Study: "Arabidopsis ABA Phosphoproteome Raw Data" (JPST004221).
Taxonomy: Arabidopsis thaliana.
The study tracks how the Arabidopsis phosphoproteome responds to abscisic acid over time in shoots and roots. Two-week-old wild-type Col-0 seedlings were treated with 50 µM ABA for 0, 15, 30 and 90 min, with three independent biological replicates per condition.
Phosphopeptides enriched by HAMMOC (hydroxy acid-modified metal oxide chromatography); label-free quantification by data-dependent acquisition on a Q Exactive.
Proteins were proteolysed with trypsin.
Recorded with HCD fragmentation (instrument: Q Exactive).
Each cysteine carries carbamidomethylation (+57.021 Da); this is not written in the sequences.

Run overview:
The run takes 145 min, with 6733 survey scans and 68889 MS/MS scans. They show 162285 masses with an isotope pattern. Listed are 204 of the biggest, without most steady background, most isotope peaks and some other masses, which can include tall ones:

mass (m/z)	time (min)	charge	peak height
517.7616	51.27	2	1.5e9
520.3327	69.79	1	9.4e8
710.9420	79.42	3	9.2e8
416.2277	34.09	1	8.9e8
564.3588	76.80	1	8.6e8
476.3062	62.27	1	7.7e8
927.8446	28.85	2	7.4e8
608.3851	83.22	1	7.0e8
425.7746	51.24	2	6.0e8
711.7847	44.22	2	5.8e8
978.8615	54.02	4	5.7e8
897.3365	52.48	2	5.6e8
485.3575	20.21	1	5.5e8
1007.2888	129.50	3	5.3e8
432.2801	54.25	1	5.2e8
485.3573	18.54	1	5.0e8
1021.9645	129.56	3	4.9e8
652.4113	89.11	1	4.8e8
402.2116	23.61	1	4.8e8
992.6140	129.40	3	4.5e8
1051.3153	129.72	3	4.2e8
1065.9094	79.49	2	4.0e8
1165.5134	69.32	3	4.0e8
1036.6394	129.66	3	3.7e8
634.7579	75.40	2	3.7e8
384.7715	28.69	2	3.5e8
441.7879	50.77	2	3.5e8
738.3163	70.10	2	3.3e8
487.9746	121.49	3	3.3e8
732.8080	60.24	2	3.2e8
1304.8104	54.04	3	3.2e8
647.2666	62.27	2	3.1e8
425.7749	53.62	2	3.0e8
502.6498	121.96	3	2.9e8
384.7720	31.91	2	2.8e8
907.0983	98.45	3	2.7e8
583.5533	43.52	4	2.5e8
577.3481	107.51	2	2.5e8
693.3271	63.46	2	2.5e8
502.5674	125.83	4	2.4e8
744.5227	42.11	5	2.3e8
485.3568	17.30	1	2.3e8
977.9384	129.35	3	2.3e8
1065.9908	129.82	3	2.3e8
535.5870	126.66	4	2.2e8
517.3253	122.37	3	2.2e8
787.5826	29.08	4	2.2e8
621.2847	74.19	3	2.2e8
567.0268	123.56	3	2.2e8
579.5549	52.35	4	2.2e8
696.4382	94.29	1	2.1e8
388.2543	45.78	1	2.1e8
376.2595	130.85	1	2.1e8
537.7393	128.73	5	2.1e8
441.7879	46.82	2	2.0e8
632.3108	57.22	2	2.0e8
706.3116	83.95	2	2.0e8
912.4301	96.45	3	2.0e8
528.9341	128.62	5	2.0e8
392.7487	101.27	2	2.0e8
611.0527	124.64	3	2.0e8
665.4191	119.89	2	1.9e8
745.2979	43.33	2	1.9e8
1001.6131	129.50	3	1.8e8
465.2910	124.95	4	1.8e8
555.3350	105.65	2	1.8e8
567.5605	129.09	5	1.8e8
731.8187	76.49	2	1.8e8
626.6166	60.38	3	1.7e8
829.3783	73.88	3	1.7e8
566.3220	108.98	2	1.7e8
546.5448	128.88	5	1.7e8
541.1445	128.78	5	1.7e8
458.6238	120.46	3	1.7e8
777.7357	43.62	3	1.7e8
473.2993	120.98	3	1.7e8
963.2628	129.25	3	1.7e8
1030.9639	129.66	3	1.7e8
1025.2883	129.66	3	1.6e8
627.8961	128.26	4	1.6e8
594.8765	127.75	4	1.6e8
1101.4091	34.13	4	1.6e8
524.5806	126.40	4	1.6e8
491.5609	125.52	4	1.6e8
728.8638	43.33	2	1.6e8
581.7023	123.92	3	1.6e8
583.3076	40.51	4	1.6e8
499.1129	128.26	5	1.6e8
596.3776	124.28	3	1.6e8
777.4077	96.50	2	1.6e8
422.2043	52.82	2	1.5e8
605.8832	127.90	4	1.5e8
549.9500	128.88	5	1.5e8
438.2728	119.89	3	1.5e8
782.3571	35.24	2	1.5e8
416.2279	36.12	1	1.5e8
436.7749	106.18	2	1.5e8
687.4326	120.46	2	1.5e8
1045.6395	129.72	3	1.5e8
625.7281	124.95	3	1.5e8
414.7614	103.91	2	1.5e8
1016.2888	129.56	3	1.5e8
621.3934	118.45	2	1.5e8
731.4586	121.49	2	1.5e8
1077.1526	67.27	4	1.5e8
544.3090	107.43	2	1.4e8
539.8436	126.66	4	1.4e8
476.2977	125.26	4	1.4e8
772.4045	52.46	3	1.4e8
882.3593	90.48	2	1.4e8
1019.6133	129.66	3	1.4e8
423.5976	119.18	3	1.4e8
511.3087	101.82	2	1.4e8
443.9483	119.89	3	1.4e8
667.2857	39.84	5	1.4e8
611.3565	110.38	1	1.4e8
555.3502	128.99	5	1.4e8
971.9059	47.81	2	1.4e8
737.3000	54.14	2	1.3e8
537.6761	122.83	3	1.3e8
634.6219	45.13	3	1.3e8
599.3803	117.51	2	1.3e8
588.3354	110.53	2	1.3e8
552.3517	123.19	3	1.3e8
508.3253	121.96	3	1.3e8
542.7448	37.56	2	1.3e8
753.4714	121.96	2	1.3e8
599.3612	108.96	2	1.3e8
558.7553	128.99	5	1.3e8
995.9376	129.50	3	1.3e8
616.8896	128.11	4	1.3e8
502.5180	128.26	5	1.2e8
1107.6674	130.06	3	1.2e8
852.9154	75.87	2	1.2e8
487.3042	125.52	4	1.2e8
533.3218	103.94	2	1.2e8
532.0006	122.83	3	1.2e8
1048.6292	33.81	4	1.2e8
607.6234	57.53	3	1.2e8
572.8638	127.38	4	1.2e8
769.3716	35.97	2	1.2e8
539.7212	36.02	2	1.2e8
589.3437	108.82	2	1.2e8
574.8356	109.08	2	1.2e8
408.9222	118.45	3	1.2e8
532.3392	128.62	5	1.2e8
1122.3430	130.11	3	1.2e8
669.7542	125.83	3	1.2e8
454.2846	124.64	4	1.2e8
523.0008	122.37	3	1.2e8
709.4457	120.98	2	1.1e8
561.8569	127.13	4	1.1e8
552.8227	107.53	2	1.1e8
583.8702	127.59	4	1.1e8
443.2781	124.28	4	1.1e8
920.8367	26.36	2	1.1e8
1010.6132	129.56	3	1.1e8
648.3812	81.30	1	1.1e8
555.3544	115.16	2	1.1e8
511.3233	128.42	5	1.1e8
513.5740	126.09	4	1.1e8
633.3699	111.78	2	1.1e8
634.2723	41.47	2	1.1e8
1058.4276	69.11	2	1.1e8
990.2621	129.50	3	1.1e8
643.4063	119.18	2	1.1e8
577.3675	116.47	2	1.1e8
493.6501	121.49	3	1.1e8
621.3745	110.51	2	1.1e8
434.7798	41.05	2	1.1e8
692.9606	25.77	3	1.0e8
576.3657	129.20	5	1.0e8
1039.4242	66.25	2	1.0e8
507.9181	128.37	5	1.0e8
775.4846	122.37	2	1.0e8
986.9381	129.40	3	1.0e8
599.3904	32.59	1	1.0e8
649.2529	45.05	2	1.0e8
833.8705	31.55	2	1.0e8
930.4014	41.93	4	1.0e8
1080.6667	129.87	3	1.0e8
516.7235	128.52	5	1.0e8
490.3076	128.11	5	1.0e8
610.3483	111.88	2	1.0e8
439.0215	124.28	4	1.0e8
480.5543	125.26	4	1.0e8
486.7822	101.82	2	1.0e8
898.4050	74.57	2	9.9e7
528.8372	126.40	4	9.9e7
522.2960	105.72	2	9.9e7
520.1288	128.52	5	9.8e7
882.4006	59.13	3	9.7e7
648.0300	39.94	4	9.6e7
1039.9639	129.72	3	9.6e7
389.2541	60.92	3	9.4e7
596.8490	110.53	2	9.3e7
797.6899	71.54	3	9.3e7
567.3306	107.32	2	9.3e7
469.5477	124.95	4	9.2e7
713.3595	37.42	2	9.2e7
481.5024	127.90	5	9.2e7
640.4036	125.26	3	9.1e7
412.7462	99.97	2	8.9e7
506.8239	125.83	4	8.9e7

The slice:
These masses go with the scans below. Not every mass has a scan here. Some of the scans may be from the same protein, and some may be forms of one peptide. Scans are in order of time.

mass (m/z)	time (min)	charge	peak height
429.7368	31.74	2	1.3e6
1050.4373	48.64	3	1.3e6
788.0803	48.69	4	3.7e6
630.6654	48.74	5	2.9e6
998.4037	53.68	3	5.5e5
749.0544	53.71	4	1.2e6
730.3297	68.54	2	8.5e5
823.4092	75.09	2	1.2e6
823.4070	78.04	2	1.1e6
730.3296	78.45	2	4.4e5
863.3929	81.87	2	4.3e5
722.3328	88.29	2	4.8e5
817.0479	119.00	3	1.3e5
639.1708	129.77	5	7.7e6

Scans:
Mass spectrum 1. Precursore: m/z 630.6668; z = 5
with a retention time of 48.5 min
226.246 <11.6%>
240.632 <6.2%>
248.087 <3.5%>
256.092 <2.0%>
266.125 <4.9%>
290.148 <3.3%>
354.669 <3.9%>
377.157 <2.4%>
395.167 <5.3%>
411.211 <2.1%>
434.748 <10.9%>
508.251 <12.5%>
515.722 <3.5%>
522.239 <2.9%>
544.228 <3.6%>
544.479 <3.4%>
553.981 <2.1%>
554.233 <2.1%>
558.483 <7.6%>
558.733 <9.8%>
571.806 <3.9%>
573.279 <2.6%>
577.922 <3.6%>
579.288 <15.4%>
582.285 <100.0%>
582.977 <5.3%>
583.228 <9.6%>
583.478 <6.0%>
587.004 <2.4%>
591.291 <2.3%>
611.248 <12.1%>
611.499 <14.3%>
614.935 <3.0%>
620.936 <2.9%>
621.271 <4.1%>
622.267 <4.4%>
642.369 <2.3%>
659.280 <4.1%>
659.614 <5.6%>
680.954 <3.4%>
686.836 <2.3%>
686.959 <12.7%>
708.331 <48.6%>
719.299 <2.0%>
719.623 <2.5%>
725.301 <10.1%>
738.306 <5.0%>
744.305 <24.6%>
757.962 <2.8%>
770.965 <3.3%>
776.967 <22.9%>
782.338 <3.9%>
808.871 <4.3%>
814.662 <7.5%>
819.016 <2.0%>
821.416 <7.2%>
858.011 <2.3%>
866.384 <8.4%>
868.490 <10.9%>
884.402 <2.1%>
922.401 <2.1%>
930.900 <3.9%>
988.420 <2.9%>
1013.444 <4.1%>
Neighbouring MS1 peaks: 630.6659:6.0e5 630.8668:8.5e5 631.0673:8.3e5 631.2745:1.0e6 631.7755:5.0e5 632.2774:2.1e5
Matches:
  HQEIAEIGDT(ph)DEDEDDDHHPPEELKR: 99%
Protein: Protein kinase domain-containing protein (At5g44290, A0A384LHS9)
Marked peaks: 868.490 -> y7 | 434.748 -> y7^2 | 571.806 -> y9^2 | 686.836 -> y11^2 | 808.871 -> y13^2 | 866.384 -> y14^2 | 577.922 -> y14^3 | 930.900 -> y15^2 | 620.936 -> y15^3 | 988.420 -> y16^2 | 659.280 -> y16^3 | 719.623 -> y17^3 | 757.962 -> y18^3 | 776.967 -> y19^3 | 814.662 -> y20^3 | 266.125 -> b2 | 395.167 -> b3 | 508.251 -> b4 | 579.288 -> b5 | 290.148 -> b5^2 | 708.331 -> b6 | 354.669 -> b6^2 | 821.416 -> b7 | 411.211 -> b7^2 | 377.157 -> b3-H2O | 621.271 -> y15^3 13C | 659.614 -> y16^3 13C

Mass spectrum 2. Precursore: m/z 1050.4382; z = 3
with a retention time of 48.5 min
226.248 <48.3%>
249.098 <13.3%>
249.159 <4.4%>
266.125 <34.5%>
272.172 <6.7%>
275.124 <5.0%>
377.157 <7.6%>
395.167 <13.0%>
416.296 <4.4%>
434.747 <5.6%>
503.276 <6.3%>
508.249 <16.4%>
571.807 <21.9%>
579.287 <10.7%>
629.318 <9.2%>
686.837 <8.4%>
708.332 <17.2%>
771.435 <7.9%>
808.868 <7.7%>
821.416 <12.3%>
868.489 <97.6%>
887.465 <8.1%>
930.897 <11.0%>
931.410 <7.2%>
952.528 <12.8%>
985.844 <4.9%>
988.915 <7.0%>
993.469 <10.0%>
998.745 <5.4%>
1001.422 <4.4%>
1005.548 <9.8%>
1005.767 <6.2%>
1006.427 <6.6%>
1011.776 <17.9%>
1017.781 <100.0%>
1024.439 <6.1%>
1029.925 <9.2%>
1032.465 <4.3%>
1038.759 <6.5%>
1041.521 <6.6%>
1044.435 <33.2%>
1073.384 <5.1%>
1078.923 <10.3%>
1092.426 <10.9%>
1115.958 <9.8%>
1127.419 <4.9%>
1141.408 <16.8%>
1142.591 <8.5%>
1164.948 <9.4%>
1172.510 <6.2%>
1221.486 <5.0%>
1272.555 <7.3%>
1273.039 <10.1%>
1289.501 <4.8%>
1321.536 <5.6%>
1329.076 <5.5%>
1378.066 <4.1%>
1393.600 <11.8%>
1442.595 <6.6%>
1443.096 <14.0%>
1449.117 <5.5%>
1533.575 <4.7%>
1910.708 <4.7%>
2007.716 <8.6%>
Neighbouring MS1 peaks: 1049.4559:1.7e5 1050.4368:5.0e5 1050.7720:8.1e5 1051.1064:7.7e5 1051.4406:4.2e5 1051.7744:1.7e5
The same neutral mass as scan 1, in a different charge state and at about the same time. Recurring here: scan 1's b6, b7, y7, y7^2, y9^2, y11^2, y13^2 and y15^2.
Matches:
  HQEIAEIGDT(ph)DEDEDDDHHPPEELKR: 99%
Protein: Protein kinase domain-containing protein (At5g44290, A0A384LHS9)
Marked peaks: 416.296 -> y3 | 771.435 -> y6 | 868.489 -> y7 | 434.747 -> y7^2 | 1005.548 -> y8 | 503.276 -> y8^2 | 571.807 -> y9^2 | 629.318 -> y10^2 | 686.837 -> y11^2 | 808.868 -> y13^2 | 930.897 -> y15^2 | 1078.923 -> y17^2 | 1164.948 -> y19^2 | 1221.486 -> y20^2 | 1321.536 -> y22^2 | 1378.066 -> y23^2 | 1442.595 -> y24^2 | 266.125 -> b2 | 395.167 -> b3 | 508.249 -> b4 | 579.287 -> b5 | 708.332 -> b6 | 821.416 -> b7 | 993.469 -> b9 | 1289.501 -> b11 | 1533.575 -> b13 | 2007.716 -> b17 | 1141.408 -> b19^2 | 1029.925 -> y17-H3PO4^2 | 1127.419 -> y18-H2O^2 | 1115.958 -> y19-H3PO4^2 | 1172.510 -> y20-H3PO4^2 | 1272.555 -> y22-H3PO4^2 | 1329.076 -> y23-H3PO4^2 | 1393.600 -> y24-H3PO4^2 | 249.098 -> b2-NH3 | 377.157 -> b3-H2O | 1092.426 -> b19-H3PO4^2 | 1017.781 -> prec-H3PO4^3 | 1044.435 -> prec-H2O^3 | 275.124 -> internal-HH | 1443.096 -> y24^2 13C

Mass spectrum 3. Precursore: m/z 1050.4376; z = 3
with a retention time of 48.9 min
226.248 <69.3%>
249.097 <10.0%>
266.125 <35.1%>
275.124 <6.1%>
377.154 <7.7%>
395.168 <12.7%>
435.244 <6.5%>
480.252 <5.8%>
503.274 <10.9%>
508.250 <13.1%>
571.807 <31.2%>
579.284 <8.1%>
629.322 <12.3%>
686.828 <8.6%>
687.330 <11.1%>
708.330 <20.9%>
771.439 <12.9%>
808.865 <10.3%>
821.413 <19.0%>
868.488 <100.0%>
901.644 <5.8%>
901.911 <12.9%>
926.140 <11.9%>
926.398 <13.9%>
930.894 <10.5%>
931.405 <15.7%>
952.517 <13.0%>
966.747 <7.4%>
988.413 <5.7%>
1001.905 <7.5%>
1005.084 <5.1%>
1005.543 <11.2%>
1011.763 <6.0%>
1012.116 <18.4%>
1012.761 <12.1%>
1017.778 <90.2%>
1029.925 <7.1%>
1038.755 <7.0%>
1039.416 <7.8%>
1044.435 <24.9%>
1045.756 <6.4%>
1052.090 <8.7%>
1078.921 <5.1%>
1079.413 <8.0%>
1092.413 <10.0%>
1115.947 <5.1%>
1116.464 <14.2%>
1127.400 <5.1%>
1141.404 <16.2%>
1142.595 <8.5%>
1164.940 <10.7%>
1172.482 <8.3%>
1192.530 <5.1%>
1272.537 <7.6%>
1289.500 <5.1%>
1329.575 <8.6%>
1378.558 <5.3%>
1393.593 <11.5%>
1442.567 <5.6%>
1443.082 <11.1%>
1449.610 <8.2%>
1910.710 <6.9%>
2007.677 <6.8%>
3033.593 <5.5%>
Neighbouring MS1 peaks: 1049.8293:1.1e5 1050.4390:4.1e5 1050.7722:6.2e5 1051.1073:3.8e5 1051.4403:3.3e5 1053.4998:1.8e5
The same precursor as scan 2 and at about the same time. Shared peaks include that scan's y9^2, y10^2, y11^2, y13^2, y15^2, y17^2, y19^2 and y24^2.
Matches:
  HQEIAEIGDT(ph)DEDEDDDHHPPEELKR: 99%
Protein: Protein kinase domain-containing protein (At5g44290, A0A384LHS9)
Marked peaks: 771.439 -> y6 | 868.488 -> y7 | 1005.543 -> y8 | 503.274 -> y8^2 | 1142.595 -> y9 | 571.807 -> y9^2 | 629.322 -> y10^2 | 686.828 -> y11^2 | 808.865 -> y13^2 | 930.894 -> y15^2 | 988.413 -> y16^2 | 1078.921 -> y17^2 | 1164.940 -> y19^2 | 1442.567 -> y24^2 | 266.125 -> b2 | 395.168 -> b3 | 508.250 -> b4 | 579.284 -> b5 | 708.330 -> b6 | 821.413 -> b7 | 1289.500 -> b11 | 2007.677 -> b17 | 1141.404 -> b19^2 | 1029.925 -> y17-H3PO4^2 | 1115.947 -> y19-H3PO4^2 | 1172.482 -> y20-H3PO4^2 | 1272.537 -> y22-H3PO4^2 | 1393.593 -> y24-H3PO4^2 | 249.097 -> b2-NH3 | 377.154 -> b3-H2O | 1092.413 -> b19-H3PO4^2 | 480.252 -> a4 | 1017.778 -> prec-H3PO4^3 | 1044.435 -> prec-H2O^3 | 275.124 -> internal-HH | 687.330 -> y11^2 13C

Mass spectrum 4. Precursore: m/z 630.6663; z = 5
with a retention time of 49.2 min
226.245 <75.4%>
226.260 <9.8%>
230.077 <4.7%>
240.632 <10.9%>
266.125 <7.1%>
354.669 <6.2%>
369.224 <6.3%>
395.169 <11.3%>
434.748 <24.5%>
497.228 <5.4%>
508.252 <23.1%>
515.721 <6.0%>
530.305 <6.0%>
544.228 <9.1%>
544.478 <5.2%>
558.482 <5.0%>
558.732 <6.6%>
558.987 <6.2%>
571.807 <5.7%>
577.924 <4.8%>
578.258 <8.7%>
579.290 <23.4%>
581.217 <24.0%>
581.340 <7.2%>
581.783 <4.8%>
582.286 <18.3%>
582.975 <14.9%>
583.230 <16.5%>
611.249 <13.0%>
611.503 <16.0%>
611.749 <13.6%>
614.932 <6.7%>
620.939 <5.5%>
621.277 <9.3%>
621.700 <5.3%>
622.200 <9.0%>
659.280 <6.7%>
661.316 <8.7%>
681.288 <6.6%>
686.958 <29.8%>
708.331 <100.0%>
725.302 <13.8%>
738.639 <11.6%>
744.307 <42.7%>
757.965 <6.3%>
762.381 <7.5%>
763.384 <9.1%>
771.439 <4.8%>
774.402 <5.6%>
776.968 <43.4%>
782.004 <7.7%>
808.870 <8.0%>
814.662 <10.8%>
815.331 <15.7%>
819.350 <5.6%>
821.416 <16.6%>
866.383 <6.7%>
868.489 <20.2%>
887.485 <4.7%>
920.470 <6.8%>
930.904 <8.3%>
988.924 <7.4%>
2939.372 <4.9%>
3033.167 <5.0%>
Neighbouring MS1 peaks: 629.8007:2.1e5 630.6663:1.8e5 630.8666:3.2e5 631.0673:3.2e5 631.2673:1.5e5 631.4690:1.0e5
The same neutral mass as scan 2, at another charge. Shared peaks include that scan's b6, b7, y6, y7, y7^2, y9^2, y13^2 and y15^2.
Matches:
  HQEIAEIGDT(ph)DEDEDDDHHPPEELKR: 99%
Protein: Protein kinase domain-containing protein (At5g44290, A0A384LHS9)
Marked peaks: 771.439 -> y6 | 868.489 -> y7 | 434.748 -> y7^2 | 571.807 -> y9^2 | 808.870 -> y13^2 | 866.383 -> y14^2 | 577.924 -> y14^3 | 930.904 -> y15^2 | 620.939 -> y15^3 | 659.280 -> y16^3 | 757.965 -> y18^3 | 776.968 -> y19^3 | 814.662 -> y20^3 | 266.125 -> b2 | 395.169 -> b3 | 508.252 -> b4 | 579.290 -> b5 | 708.331 -> b6 | 354.669 -> b6^2 | 821.416 -> b7 | 578.258 -> y14^3 13C | 621.277 -> y15^3 13C

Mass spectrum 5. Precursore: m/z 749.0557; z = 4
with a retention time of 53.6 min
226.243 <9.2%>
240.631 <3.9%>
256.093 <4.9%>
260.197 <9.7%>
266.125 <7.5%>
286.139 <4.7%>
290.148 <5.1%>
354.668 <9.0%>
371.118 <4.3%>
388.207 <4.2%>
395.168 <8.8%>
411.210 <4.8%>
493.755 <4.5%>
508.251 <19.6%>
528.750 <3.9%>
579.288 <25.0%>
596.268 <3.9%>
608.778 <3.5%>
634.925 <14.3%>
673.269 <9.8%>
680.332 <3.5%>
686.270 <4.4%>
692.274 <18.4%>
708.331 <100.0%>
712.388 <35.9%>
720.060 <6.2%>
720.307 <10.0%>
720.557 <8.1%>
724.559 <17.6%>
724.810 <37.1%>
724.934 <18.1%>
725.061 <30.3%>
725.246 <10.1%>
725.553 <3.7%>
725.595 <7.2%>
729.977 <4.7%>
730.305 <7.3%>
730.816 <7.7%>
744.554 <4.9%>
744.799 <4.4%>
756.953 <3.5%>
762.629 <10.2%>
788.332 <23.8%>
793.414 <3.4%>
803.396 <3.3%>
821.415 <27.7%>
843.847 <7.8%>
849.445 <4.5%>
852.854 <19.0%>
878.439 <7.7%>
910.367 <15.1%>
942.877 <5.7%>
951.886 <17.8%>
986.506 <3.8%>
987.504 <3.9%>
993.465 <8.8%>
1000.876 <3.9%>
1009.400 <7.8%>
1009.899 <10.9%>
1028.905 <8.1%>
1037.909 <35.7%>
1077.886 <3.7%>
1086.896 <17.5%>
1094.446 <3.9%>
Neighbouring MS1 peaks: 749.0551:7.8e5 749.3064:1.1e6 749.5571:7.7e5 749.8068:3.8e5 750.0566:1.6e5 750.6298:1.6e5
Against scan 3, the neutral mass is about 156.10 Da lighter. Recurring here: scan 3's b2, b3, b4, b5, b6 and b7. Shifted by that mass, divided by the ion's charge: that scan's y7 to 712.388 (y6 here), y8 to 849.445 (y7 here), y9 to 986.506 (y8 here), y9^2 to 493.755 (y8^2 here), y11^2 to 608.778 (y10^2 here).
Matches:
  HQEIAEIGDT(ph)DEDEDDDHHPPEELK: 99%
Protein: Protein kinase domain-containing protein (At5g44290, A0A384LHS9)
Marked peaks: 260.197 -> y2 | 712.388 -> y6 | 849.445 -> y7 | 986.506 -> y8 | 493.755 -> y8^2 | 608.778 -> y10^2 | 730.816 -> y12^2 | 788.332 -> y13^2 | 852.854 -> y14^2 | 910.367 -> y15^2 | 1000.876 -> y16^2 | 1086.896 -> y18^2 | 724.934 -> y18^3 | 762.629 -> y19^3 | 266.125 -> b2 | 395.168 -> b3 | 508.251 -> b4 | 579.288 -> b5 | 290.148 -> b5^2 | 708.331 -> b6 | 354.668 -> b6^2 | 821.415 -> b7 | 411.210 -> b7^2 | 878.439 -> b8 | 993.465 -> b9 | 843.847 -> y14-H2O^2 | 951.886 -> y16-H3PO4^2 | 1009.400 -> y17-H3PO4^2 | 1037.909 -> y18-H3PO4^2 | 1077.886 -> y18-H2O^2 | 1094.446 -> y19-H3PO4^2 | 596.268 -> b11-H3PO4^2 | 680.332 -> a6 | 724.559 -> prec-H3PO4^4 | 744.554 -> prec-H2O^4 | 744.799 -> prec-NH3^4 | 286.139 -> internal-IGD | 724.810 -> prec-H3PO4^4 13C | 725.061 -> prec-H3PO4^4 13C2 | 987.504 -> y8 13C | 1009.899 -> y17-H3PO4^2 13C

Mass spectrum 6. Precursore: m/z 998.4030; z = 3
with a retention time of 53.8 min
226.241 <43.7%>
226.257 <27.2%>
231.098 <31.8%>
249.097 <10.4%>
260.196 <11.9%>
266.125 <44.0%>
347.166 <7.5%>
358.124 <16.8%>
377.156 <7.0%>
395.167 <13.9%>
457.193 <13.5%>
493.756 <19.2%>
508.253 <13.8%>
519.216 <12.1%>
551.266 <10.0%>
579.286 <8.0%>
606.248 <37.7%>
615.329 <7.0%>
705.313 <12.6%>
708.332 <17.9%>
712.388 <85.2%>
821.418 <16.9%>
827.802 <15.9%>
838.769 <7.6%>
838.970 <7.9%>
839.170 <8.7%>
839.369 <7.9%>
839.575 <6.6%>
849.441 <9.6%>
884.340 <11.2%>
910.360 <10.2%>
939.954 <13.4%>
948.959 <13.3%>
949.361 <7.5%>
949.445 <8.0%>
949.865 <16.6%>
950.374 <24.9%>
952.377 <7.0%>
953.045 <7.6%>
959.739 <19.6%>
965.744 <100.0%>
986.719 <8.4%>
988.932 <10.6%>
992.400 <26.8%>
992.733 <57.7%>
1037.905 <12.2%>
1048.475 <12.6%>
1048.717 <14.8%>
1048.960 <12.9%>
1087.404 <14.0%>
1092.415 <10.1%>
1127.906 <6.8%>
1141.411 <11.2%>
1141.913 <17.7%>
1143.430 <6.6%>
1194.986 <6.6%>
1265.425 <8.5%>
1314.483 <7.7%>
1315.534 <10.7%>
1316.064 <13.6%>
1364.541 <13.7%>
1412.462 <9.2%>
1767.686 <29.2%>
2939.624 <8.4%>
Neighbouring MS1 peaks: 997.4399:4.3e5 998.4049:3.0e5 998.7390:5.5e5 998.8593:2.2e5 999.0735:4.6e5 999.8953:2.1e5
The same neutral mass as scan 5, in a different charge state and at about the same time. Recurring here: that scan's b5, b6, b7, y2, y6, y7, y8^2 and y15^2.
Matches:
  HQEIAEIGDT(ph)DEDEDDDHHPPEELK: 99%
Protein: Protein kinase domain-containing protein (At5g44290, A0A384LHS9)
Marked peaks: 260.196 -> y2 | 615.329 -> y5 | 712.388 -> y6 | 849.441 -> y7 | 493.756 -> y8^2 | 551.266 -> y9^2 | 910.360 -> y15^2 | 1143.430 -> y19^2 | 1364.541 -> y23^2 | 266.125 -> b2 | 395.167 -> b3 | 508.253 -> b4 | 579.286 -> b5 | 708.332 -> b6 | 821.418 -> b7 | 1141.411 -> b19^2 | 1037.905 -> y18-H3PO4^2 | 1315.534 -> y23-H3PO4^2 | 249.097 -> b2-NH3 | 377.156 -> b3-H2O | 1092.415 -> b19-H3PO4^2 | 965.744 -> prec-H3PO4^3 | 992.400 -> prec-H2O^3 | 992.733 -> prec-NH3^3 | 1141.913 -> b19^2 13C

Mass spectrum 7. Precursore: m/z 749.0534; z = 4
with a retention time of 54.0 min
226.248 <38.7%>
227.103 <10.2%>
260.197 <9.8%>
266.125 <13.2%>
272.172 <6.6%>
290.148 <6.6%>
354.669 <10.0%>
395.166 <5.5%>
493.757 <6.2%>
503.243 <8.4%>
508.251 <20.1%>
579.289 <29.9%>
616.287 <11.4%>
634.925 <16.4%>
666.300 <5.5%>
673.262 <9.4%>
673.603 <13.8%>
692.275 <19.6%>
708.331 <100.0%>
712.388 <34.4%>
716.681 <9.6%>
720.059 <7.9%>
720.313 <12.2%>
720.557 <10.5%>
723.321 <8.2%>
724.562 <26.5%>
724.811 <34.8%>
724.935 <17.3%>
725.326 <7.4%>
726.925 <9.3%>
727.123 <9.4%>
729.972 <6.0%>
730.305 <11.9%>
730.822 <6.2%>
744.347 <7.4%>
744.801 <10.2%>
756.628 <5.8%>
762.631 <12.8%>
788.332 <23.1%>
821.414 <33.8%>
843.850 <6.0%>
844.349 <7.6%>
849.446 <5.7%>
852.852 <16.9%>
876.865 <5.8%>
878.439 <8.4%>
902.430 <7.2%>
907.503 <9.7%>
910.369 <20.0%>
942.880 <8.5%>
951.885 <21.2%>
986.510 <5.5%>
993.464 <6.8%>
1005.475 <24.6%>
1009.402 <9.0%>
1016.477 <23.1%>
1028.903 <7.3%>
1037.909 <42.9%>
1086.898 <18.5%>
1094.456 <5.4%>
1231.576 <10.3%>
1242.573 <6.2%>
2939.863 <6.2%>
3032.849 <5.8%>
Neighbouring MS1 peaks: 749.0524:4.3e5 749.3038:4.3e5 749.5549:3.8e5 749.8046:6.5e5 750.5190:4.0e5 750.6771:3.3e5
Same neutral mass as scan 6, at another charge and at about the same time. The peaks in common include scan 6's b5, b6, b7, y2, y6, y7, y8^2 and y15^2.
Matches:
  HQEIAEIGDT(ph)DEDEDDDHHPPEELK: 99%
Protein: Protein kinase domain-containing protein (At5g44290, A0A384LHS9)
Marked peaks: 260.197 -> y2 | 712.388 -> y6 | 849.446 -> y7 | 986.510 -> y8 | 493.757 -> y8^2 | 666.300 -> y11^2 | 730.822 -> y12^2 | 788.332 -> y13^2 | 852.852 -> y14^2 | 910.369 -> y15^2 | 1086.898 -> y18^2 | 724.935 -> y18^3 | 762.631 -> y19^3 | 266.125 -> b2 | 395.166 -> b3 | 508.251 -> b4 | 579.289 -> b5 | 290.148 -> b5^2 | 708.331 -> b6 | 354.669 -> b6^2 | 821.414 -> b7 | 878.439 -> b8 | 993.464 -> b9 | 843.850 -> y14-H2O^2 | 951.885 -> y16-H3PO4^2 | 1009.402 -> y17-H3PO4^2 | 1037.909 -> y18-H3PO4^2 | 1094.456 -> y19-H3PO4^2 | 724.562 -> prec-H3PO4^4 | 744.801 -> prec-NH3^4 | 227.103 -> internal-PE | 724.811 -> prec-H3PO4^4 13C | 844.349 -> y14-H2O^2 13C

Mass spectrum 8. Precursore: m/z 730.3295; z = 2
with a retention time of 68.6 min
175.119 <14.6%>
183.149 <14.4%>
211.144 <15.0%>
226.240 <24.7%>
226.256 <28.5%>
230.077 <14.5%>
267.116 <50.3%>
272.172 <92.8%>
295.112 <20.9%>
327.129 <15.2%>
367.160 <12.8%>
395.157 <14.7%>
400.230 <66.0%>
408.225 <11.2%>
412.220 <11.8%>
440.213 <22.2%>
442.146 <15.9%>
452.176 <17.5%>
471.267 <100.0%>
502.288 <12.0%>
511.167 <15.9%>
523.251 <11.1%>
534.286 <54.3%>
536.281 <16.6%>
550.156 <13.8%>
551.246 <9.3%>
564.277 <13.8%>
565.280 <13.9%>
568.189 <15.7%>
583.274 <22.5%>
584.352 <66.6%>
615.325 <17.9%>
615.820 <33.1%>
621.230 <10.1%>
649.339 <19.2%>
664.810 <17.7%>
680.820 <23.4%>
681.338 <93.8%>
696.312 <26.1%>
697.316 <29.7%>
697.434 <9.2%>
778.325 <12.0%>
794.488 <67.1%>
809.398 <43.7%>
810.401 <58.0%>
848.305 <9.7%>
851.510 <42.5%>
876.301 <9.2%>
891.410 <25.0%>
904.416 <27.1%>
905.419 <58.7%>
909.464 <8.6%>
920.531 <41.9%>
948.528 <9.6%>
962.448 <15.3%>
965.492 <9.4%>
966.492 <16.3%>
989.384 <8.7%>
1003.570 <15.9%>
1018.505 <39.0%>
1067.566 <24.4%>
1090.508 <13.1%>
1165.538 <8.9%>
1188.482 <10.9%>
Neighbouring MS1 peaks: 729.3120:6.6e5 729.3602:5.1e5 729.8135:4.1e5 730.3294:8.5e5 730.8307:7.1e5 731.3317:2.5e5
Matches:
  MYM(ox)S(ph)GPLLAQPR: 99%
Protein: Protein kinase domain-containing protein (At5g44290, A0A384LHS9)
Marked peaks: 175.119 -> y1 | 272.172 -> y2 | 400.230 -> y3 | 471.267 -> y4 | 584.352 -> y5 | 697.434 -> y6 | 794.488 -> y7 | 851.510 -> y8 | 1018.505 -> y9 | 1165.538 -> y10 | 583.274 -> y10^2 | 664.810 -> y11^2 | 295.112 -> b2 | 442.146 -> b3 | 876.301 -> b7 | 989.384 -> b8 | 1188.482 -> b10 | 920.531 -> y9-H3PO4 | 1067.566 -> y10-H3PO4 | 534.286 -> y10-H3PO4^2 | 615.820 -> y11-H3PO4^2 | 511.167 -> b4-H3PO4 | 568.189 -> b5-H3PO4 | 778.325 -> b7-H3PO4 | 891.410 -> b8-H3PO4 | 962.448 -> b9-H3PO4 | 1090.508 -> b10-H3PO4 | 267.116 -> a2 | 848.305 -> a7 | 681.338 -> prec-H3PO4^2 | 183.149 -> internal-PL-CO | 211.144 -> internal-PL
Likely co-fragmented peptide: DNPILPQDPYER, 2+, precursor 728.86. Ions: 230.077 -> b2 | 327.129 -> b3 | 440.213 -> b4 | 564.277 -> y4 | 904.416 -> y7

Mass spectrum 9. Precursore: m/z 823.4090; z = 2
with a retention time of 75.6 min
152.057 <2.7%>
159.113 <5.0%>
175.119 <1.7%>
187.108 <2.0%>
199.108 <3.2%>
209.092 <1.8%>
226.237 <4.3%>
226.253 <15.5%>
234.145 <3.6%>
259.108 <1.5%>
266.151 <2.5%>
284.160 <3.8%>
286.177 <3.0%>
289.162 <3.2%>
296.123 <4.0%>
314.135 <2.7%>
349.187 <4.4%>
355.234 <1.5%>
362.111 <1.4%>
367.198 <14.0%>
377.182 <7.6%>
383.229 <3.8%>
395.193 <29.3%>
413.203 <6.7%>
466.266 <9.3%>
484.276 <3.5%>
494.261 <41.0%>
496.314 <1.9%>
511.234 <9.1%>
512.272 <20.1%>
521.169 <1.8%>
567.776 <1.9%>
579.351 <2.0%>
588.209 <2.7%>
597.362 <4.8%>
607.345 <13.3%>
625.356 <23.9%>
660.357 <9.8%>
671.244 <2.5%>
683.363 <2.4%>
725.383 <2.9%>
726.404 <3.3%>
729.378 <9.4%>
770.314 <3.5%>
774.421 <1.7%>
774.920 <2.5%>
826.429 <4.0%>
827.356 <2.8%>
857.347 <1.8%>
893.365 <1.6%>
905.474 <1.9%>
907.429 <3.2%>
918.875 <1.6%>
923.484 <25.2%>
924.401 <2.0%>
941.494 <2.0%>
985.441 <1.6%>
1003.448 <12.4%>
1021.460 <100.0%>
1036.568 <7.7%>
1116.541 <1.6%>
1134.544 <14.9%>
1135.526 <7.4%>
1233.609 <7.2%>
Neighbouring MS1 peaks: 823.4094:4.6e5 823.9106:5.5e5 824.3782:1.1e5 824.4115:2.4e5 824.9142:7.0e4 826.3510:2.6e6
Matches:
  EPSVVIPPS(ph)PETVSK: 98%
Protein: Protein kinase domain-containing protein (At5g44290, A0A384LHS9)
Marked peaks: 234.145 -> y2 | 660.357 -> y6 | 827.356 -> y7 | 924.401 -> y8 | 1021.460 -> y9 | 511.234 -> y9^2 | 1134.544 -> y10 | 567.776 -> y10^2 | 1233.609 -> y11 | 314.135 -> b3 | 413.203 -> b4 | 512.272 -> b5 | 625.356 -> b6 | 729.378 -> y7-H3PO4 | 826.429 -> y8-H3PO4 | 923.484 -> y9-H3PO4 | 1003.448 -> y9-H2O | 1036.568 -> y10-H3PO4 | 1116.541 -> y10-H2O | 209.092 -> b2-H2O | 296.123 -> b3-H2O | 395.193 -> b4-H2O | 494.261 -> b5-H2O | 607.345 -> b6-H2O | 199.108 -> a2 | 484.276 -> a5 | 597.362 -> a6 | 774.421 -> prec-H3PO4^2 | 159.113 -> internal-SV-CO | 187.108 -> internal-SV | 266.151 -> internal-PSV-H2O | 284.160 -> internal-PSV | 286.177 -> internal-SVV | 362.111 -> internal-PPS(ph) | 383.229 -> internal-PSVV | 496.314 -> internal-PSVVI | 588.209 -> internal-PPS(ph)PE | 774.920 -> prec-H3PO4^2 13C

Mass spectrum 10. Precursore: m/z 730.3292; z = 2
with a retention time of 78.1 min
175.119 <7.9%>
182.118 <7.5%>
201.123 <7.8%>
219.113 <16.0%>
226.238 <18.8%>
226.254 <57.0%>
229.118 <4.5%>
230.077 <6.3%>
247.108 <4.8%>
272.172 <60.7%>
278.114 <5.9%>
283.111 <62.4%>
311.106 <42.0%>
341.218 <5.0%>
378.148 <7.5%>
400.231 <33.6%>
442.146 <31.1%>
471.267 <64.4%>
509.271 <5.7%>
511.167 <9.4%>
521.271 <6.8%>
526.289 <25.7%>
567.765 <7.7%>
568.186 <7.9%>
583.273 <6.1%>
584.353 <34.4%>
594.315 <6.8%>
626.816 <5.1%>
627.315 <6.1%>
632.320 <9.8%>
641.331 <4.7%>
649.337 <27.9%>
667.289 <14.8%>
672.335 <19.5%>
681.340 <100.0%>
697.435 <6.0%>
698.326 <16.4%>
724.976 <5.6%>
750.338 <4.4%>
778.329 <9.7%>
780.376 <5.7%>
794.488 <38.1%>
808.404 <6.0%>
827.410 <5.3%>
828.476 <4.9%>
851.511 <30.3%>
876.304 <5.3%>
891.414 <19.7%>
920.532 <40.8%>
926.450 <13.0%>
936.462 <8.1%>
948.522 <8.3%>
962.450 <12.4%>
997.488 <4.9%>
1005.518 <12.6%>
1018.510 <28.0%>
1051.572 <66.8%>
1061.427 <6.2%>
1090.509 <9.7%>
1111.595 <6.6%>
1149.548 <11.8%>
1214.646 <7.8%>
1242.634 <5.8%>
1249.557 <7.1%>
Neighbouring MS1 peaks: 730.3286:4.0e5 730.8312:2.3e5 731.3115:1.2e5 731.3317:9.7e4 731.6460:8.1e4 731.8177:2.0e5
The same precursor as scan 8, but 10 min later. A modification may sit on another residue here, which would move the fragments between the two sites. Recurring here: scan 8's y2, y3, y4, y5, y6, y7, y8 and y9.
Matches:
  M(ox)YMS(ph)GPLLAQPR: 99%
Protein: Protein kinase domain-containing protein (At5g44290, A0A384LHS9)
Marked peaks: 175.119 -> y1 | 272.172 -> y2 | 400.231 -> y3 | 471.267 -> y4 | 584.353 -> y5 | 697.435 -> y6 | 794.488 -> y7 | 851.511 -> y8 | 1018.510 -> y9 | 1149.548 -> y10 | 311.106 -> b2 | 442.146 -> b3 | 876.304 -> b7 | 920.532 -> y9-H3PO4 | 1051.572 -> y10-H3PO4 | 526.289 -> y10-H3PO4^2 | 1214.646 -> y11-H3PO4 | 247.108 -> b2-CH4SO | 378.148 -> b3-CH4SO | 511.167 -> b4-H3PO4 | 568.186 -> b5-H3PO4 | 778.329 -> b7-H3PO4 | 891.414 -> b8-H3PO4 | 962.450 -> b9-H3PO4 | 1090.509 -> b10-H3PO4 | 283.111 -> a2 | 681.340 -> prec-H3PO4^2 | 698.326 -> prec-CH4SO^2

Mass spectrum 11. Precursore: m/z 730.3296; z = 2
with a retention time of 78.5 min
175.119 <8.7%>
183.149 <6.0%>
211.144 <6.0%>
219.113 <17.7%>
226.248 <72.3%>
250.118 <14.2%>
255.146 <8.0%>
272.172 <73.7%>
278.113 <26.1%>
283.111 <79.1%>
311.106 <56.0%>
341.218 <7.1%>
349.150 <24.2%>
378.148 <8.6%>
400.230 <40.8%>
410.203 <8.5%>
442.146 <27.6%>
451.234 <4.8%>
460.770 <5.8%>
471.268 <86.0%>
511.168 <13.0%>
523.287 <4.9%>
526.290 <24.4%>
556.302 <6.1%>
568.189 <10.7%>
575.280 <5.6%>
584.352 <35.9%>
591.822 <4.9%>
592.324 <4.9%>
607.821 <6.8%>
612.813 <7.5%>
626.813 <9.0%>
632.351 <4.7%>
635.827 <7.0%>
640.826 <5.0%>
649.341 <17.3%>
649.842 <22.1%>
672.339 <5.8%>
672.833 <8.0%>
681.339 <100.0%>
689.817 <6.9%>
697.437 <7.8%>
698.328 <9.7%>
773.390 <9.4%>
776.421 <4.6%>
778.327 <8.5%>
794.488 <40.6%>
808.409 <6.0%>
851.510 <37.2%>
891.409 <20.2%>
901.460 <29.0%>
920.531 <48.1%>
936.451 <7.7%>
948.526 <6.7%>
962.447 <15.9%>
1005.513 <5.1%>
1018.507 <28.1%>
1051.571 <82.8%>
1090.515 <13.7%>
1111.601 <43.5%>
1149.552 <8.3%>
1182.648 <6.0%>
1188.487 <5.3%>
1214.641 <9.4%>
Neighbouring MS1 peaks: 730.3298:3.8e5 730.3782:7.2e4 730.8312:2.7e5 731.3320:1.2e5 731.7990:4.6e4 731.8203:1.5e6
Same precursor as scan 8, but 10 min later. A modification may sit on another residue here, which would move the fragments between the two sites. Shared peaks include scan 8's y2, y3, y4, y5, y6, y7, y8 and y9.
Matches:
  M(ox)YMS(ph)GPLLAQPR: 99%
Protein: Protein kinase domain-containing protein (At5g44290, A0A384LHS9)
Marked peaks: 175.119 -> y1 | 272.172 -> y2 | 400.230 -> y3 | 471.268 -> y4 | 584.352 -> y5 | 697.437 -> y6 | 794.488 -> y7 | 851.510 -> y8 | 1018.507 -> y9 | 1149.552 -> y10 | 575.280 -> y10^2 | 311.106 -> b2 | 442.146 -> b3 | 1188.487 -> b10 | 255.146 -> y2-NH3 | 920.531 -> y9-H3PO4 | 460.770 -> y9-H3PO4^2 | 1051.571 -> y10-H3PO4 | 526.290 -> y10-H3PO4^2 | 1214.641 -> y11-H3PO4 | 607.821 -> y11-H3PO4^2 | 378.148 -> b3-CH4SO | 511.168 -> b4-H3PO4 | 568.189 -> b5-H3PO4 | 778.327 -> b7-H3PO4 | 891.409 -> b8-H3PO4 | 962.447 -> b9-H3PO4 | 1090.515 -> b10-H3PO4 | 283.111 -> a2 | 681.339 -> prec-H3PO4^2 | 698.328 -> prec-CH4SO^2 | 183.149 -> internal-PL-CO | 211.144 -> internal-PL

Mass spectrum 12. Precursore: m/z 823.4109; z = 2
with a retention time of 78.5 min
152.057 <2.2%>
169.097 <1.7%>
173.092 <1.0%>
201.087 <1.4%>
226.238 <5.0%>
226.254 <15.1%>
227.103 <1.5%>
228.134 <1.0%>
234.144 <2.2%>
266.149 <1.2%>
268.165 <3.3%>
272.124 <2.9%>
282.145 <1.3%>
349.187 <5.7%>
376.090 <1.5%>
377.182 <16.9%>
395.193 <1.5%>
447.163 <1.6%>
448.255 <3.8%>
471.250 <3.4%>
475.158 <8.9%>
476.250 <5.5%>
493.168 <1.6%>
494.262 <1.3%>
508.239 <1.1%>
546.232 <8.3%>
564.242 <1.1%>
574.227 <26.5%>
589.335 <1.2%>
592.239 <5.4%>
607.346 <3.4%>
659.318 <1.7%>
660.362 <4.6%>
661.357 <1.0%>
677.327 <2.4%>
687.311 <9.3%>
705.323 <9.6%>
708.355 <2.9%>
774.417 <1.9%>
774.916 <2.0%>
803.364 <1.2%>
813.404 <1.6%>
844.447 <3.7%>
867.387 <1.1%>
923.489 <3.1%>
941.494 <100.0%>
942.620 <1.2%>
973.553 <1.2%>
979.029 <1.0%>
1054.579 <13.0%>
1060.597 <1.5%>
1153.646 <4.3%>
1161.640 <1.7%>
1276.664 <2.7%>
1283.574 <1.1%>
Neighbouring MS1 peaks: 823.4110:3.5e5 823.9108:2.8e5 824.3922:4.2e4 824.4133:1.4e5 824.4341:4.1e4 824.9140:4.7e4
Matches:
  EPS(ph)VVIPPSPETVSK: 99%
Protein: Protein kinase domain-containing protein (At5g44290, A0A384LHS9)
Marked peaks: 234.144 -> y2 | 660.362 -> y6 | 844.447 -> y8 | 941.494 -> y9 | 471.250 -> y9^2 | 1054.579 -> y10 | 1153.646 -> y11 | 227.103 -> b2 | 493.168 -> b4 | 592.239 -> b5 | 705.323 -> b6 | 923.489 -> y9-H2O | 376.090 -> b3-H2O | 395.193 -> b4-H3PO4 | 475.158 -> b4-H2O | 494.262 -> b5-H3PO4 | 574.227 -> b5-H2O | 607.346 -> b6-H3PO4 | 687.311 -> b6-H2O | 564.242 -> a5 | 677.327 -> a6 | 774.417 -> prec-H3PO4^2 | 282.145 -> internal-PPS | 508.239 -> internal-PPSPE | 774.916 -> prec-H3PO4^2 13C

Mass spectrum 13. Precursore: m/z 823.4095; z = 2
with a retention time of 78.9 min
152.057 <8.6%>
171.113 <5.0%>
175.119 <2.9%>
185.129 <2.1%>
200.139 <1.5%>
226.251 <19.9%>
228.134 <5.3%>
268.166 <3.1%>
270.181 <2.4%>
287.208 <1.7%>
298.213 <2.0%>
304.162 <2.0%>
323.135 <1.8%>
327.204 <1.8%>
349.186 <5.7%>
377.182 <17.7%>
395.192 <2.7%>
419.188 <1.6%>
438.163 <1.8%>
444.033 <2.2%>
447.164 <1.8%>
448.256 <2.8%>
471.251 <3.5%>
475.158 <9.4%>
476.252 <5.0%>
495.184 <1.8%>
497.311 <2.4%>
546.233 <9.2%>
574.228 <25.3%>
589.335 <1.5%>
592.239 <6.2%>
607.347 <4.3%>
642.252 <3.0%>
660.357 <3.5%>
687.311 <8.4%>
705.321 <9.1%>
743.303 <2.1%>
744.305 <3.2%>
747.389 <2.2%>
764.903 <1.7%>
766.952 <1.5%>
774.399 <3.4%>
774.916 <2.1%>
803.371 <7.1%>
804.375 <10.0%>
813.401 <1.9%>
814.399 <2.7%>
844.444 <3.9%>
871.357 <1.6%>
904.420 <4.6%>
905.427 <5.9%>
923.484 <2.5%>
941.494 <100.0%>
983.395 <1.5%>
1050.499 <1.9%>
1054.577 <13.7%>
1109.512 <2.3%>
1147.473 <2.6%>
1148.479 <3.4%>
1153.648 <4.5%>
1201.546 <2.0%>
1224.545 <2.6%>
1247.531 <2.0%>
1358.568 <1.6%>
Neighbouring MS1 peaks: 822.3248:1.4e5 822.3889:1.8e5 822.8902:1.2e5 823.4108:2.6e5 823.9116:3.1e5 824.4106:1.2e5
Same precursor as scan 12 and at about the same time. Shared peaks include that scan's b5, b6, y6, y8, y9, y9^2, y10 and y11.
Matches:
  EPS(ph)VVIPPSPETVSK: 90%
Protein: Protein kinase domain-containing protein (At5g44290, A0A384LHS9)
Marked peaks: 660.357 -> y6 | 747.389 -> y7 | 844.444 -> y8 | 941.494 -> y9 | 471.251 -> y9^2 | 1054.577 -> y10 | 1153.648 -> y11 | 592.239 -> b5 | 705.321 -> b6 | 923.484 -> y9-H2O | 395.192 -> b4-H3PO4 | 475.158 -> b4-H2O | 574.228 -> b5-H2O | 607.347 -> b6-H3PO4 | 687.311 -> b6-H2O | 814.399 -> prec-H2O^2

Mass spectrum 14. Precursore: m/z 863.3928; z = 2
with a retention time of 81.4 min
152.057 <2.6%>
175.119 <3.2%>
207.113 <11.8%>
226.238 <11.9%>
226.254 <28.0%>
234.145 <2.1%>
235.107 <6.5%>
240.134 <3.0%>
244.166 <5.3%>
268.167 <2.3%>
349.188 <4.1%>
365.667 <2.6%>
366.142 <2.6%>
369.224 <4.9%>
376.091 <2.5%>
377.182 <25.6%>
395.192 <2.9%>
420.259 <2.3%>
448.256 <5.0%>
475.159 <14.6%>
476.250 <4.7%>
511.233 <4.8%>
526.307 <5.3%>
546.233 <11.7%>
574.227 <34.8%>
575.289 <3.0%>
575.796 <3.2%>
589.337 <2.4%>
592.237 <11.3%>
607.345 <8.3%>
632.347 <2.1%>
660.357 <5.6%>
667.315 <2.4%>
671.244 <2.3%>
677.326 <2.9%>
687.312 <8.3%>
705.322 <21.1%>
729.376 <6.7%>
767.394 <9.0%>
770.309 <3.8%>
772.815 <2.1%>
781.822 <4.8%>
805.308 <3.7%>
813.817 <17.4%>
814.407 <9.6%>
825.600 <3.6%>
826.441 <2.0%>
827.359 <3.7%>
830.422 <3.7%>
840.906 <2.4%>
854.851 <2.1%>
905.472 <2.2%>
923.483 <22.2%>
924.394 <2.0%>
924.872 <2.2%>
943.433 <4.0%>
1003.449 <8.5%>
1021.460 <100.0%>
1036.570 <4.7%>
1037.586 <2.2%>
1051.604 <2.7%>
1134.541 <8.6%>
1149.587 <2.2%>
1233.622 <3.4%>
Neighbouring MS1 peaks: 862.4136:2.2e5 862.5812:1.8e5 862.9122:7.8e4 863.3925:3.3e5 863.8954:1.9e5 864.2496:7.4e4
Against scan 12, this peptide measures about 79.96 Da heavier. Shared peaks include scan 12's b5, b6, y2 and y6. Shifted by that mass, divided by the ion's charge: that scan's y9 to 1021.460, y9^2 to 511.233, y10 to 1134.541, y11 to 1233.622.
Matches:
  EPS(ph)VVIPPS(ph)PETVSK: 98%
Protein: Protein kinase domain-containing protein (At5g44290, A0A384LHS9)
Marked peaks: 234.145 -> y2 | 660.357 -> y6 | 827.359 -> y7 | 1021.460 -> y9 | 511.233 -> y9^2 | 1134.541 -> y10 | 1233.622 -> y11 | 592.237 -> b5 | 705.322 -> b6 | 729.376 -> y7-H3PO4 | 923.483 -> y9-H3PO4 | 1003.449 -> y9-H2O | 1036.570 -> y10-H3PO4 | 376.091 -> b3-H2O | 395.192 -> b4-H3PO4 | 475.159 -> b4-H2O | 574.227 -> b5-H2O | 607.345 -> b6-H3PO4 | 687.312 -> b6-H2O | 677.326 -> a6 | 814.407 -> prec-H3PO4^2 | 366.142 -> internal-S(ph)VV

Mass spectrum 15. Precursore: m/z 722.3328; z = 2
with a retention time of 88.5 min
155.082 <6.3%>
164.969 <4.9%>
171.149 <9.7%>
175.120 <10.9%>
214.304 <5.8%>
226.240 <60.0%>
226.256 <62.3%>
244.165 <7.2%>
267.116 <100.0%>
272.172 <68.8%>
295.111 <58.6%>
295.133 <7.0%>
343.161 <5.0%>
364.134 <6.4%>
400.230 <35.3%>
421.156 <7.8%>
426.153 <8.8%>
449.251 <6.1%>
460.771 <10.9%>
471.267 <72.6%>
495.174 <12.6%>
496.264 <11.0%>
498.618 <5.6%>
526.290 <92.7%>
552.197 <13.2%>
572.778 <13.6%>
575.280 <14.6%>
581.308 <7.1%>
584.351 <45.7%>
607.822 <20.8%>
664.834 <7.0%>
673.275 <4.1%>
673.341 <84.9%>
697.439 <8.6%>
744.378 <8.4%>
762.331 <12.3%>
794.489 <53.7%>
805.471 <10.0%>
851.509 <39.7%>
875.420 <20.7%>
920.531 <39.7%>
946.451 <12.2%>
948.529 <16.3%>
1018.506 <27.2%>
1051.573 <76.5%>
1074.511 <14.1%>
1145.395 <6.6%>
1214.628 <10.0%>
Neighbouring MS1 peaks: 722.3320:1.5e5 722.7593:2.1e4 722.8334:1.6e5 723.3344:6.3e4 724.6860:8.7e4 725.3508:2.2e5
Compared with scan 10, this peptide measures about 15.99 Da lighter. The peaks in common include that scan's y2, y3, y4, y5, y6, y7, y8 and y9. Moved by the same mass: scan 10's b2 to 295.111, b3 to 426.153.
Matches:
  MYMS(ph)GPLLAQPR: 99%
Protein: Protein kinase domain-containing protein (At5g44290, A0A384LHS9)
Marked peaks: 175.120 -> y1 | 272.172 -> y2 | 400.230 -> y3 | 471.267 -> y4 | 584.351 -> y5 | 697.439 -> y6 | 794.489 -> y7 | 851.509 -> y8 | 1018.506 -> y9 | 575.280 -> y10^2 | 295.111 -> b2 | 426.153 -> b3 | 920.531 -> y9-H3PO4 | 460.771 -> y9-H3PO4^2 | 1051.573 -> y10-H3PO4 | 526.290 -> y10-H3PO4^2 | 1214.628 -> y11-H3PO4 | 607.822 -> y11-H3PO4^2 | 495.174 -> b4-H3PO4 | 552.197 -> b5-H3PO4 | 762.331 -> b7-H3PO4 | 875.420 -> b8-H3PO4 | 946.451 -> b9-H3PO4 | 1074.511 -> b10-H3PO4 | 267.116 -> a2 | 673.341 -> prec-H3PO4^2 | 155.082 -> internal-GP

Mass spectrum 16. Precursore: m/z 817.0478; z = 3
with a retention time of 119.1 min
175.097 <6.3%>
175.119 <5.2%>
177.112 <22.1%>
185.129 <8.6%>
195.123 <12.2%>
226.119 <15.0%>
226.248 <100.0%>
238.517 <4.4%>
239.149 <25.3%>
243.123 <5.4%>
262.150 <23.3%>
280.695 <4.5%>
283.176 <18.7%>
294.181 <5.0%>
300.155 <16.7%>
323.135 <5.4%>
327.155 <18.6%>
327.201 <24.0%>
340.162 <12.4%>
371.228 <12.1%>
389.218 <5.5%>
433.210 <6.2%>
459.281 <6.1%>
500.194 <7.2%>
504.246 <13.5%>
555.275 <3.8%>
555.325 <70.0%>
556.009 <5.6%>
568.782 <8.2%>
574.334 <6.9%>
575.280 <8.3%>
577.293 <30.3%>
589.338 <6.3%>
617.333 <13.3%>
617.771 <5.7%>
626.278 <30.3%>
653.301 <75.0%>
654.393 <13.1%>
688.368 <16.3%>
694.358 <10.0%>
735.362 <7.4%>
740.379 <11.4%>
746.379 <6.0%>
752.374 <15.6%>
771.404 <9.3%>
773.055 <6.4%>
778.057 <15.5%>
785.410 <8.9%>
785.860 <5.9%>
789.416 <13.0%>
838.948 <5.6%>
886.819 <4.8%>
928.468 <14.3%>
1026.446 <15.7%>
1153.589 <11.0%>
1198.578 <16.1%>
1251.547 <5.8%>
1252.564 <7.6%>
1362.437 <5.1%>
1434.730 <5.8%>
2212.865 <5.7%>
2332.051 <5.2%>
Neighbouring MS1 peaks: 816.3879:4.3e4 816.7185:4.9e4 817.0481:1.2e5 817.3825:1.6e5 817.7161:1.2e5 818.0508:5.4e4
Matches:
  IADFGLATFFDPQNCVPLT(ph)SR: 90%
  IADFGLATFFDPQNCVPLTS(ph)R: 10%
These differ only in where the modification sits.
Protein: Protein kinase domain-containing protein (At5g44290, A0A384LHS9)
Marked peaks (top candidate): 175.119 -> y1 | 262.150 -> y2 | 653.301 -> y5 | 327.155 -> y5^2 | 752.374 -> y6 | 1026.446 -> y8 | 1251.547 -> y10 | 626.278 -> y10^2 | 185.129 -> b2 | 300.155 -> b3 | 504.246 -> b5 | 617.333 -> b6 | 688.368 -> b7 | 789.416 -> b8 | 1198.578 -> b11 | 555.325 -> y5-H3PO4 | 654.393 -> y6-H3PO4 | 928.468 -> y8-H3PO4 | 1153.589 -> y10-H3PO4 | 577.293 -> y10-H3PO4^2 | 617.771 -> y10-NH3^2 | 771.404 -> b8-H2O | 589.338 -> a6 | 226.119 -> internal-PQ | 340.162 -> internal-PQN | 389.218 -> internal-FGLA | 433.210 -> internal-DFGL | 500.194 -> internal-PQNC

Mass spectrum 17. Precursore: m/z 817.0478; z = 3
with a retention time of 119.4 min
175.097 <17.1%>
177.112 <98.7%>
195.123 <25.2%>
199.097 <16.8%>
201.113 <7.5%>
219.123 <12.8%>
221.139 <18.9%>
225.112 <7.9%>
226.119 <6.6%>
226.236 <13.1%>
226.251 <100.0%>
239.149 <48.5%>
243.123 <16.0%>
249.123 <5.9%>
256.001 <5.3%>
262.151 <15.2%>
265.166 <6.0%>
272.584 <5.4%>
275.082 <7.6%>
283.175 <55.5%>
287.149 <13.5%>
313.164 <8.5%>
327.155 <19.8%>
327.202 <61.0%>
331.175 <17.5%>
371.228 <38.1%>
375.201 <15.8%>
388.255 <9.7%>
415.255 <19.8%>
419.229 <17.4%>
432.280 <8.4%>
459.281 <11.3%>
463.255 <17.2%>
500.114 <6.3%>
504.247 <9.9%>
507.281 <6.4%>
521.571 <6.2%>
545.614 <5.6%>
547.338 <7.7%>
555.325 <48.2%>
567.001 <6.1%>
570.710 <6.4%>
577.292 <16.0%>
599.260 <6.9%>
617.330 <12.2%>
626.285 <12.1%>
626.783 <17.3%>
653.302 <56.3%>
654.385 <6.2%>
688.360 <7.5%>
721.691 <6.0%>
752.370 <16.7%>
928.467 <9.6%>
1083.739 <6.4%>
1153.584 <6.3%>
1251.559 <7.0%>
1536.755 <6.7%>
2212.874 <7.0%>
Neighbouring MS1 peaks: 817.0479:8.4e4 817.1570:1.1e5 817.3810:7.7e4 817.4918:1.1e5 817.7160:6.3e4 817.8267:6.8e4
The same precursor as scan 16 and at about the same time. Shared peaks include scan 16's b6, b7, y2, y5, y5^2, y6, y10 and y10^2.
Matches:
  IADFGLATFFDPQNCVPLT(ph)SR: 80%
  IADFGLATFFDPQNCVPLTS(ph)R: 10%
These differ only in where the modification sits.
Protein: Protein kinase domain-containing protein (At5g44290, A0A384LHS9)
Marked peaks (top candidate): 262.151 -> y2 | 653.302 -> y5 | 327.155 -> y5^2 | 752.370 -> y6 | 1251.559 -> y10 | 626.285 -> y10^2 | 504.247 -> b5 | 617.330 -> b6 | 688.360 -> b7 | 555.325 -> y5-H3PO4 | 928.467 -> y8-H3PO4 | 1153.584 -> y10-H3PO4 | 577.292 -> y10-H3PO4^2 | 599.260 -> internal-PQNCV | 626.783 -> y10^2 13C

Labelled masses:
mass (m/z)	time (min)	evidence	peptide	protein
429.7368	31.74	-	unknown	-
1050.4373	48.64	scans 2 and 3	HQEIAEIGDT(ph)DEDEDDDHHPPEELKR	Protein kinase domain-containing protein (A0A384LHS9)
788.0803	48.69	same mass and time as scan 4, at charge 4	HQEIAEIGDT(ph)DEDEDDDHHPPEELKR	Protein kinase domain-containing protein (A0A384LHS9)
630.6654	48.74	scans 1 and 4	HQEIAEIGDT(ph)DEDEDDDHHPPEELKR	Protein kinase domain-containing protein (A0A384LHS9)
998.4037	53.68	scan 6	HQEIAEIGDT(ph)DEDEDDDHHPPEELK	Protein kinase domain-containing protein (A0A384LHS9)
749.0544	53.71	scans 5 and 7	HQEIAEIGDT(ph)DEDEDDDHHPPEELK	Protein kinase domain-containing protein (A0A384LHS9)
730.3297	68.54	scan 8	MYM(ox)S(ph)GPLLAQPR	Protein kinase domain-containing protein (A0A384LHS9)
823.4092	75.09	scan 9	EPSVVIPPS(ph)PETVSK	Protein kinase domain-containing protein (A0A384LHS9)
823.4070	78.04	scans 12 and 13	EPS(ph)VVIPPSPETVSK	Protein kinase domain-containing protein (A0A384LHS9)
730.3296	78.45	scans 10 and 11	M(ox)YMS(ph)GPLLAQPR	Protein kinase domain-containing protein (A0A384LHS9)
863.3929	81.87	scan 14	EPS(ph)VVIPPS(ph)PETVSK	Protein kinase domain-containing protein (A0A384LHS9)
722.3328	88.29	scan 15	MYMS(ph)GPLLAQPR	Protein kinase domain-containing protein (A0A384LHS9)
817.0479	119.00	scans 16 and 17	IADFGLATFFDPQNCVPLT(ph)SR (site uncertain)	Protein kinase domain-containing protein (A0A384LHS9)
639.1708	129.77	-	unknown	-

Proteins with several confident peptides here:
- Scans 1, 2, 3, 4, 5, 6, 7, 8, 9, 10, 11, 12, 13, 14, 15, 16 and 17: 5 peptides of Protein kinase domain-containing protein (At5g44290, A0A384LHS9). These scans cover residues 66-106, 277-297 and 607-618 of its 644 residues.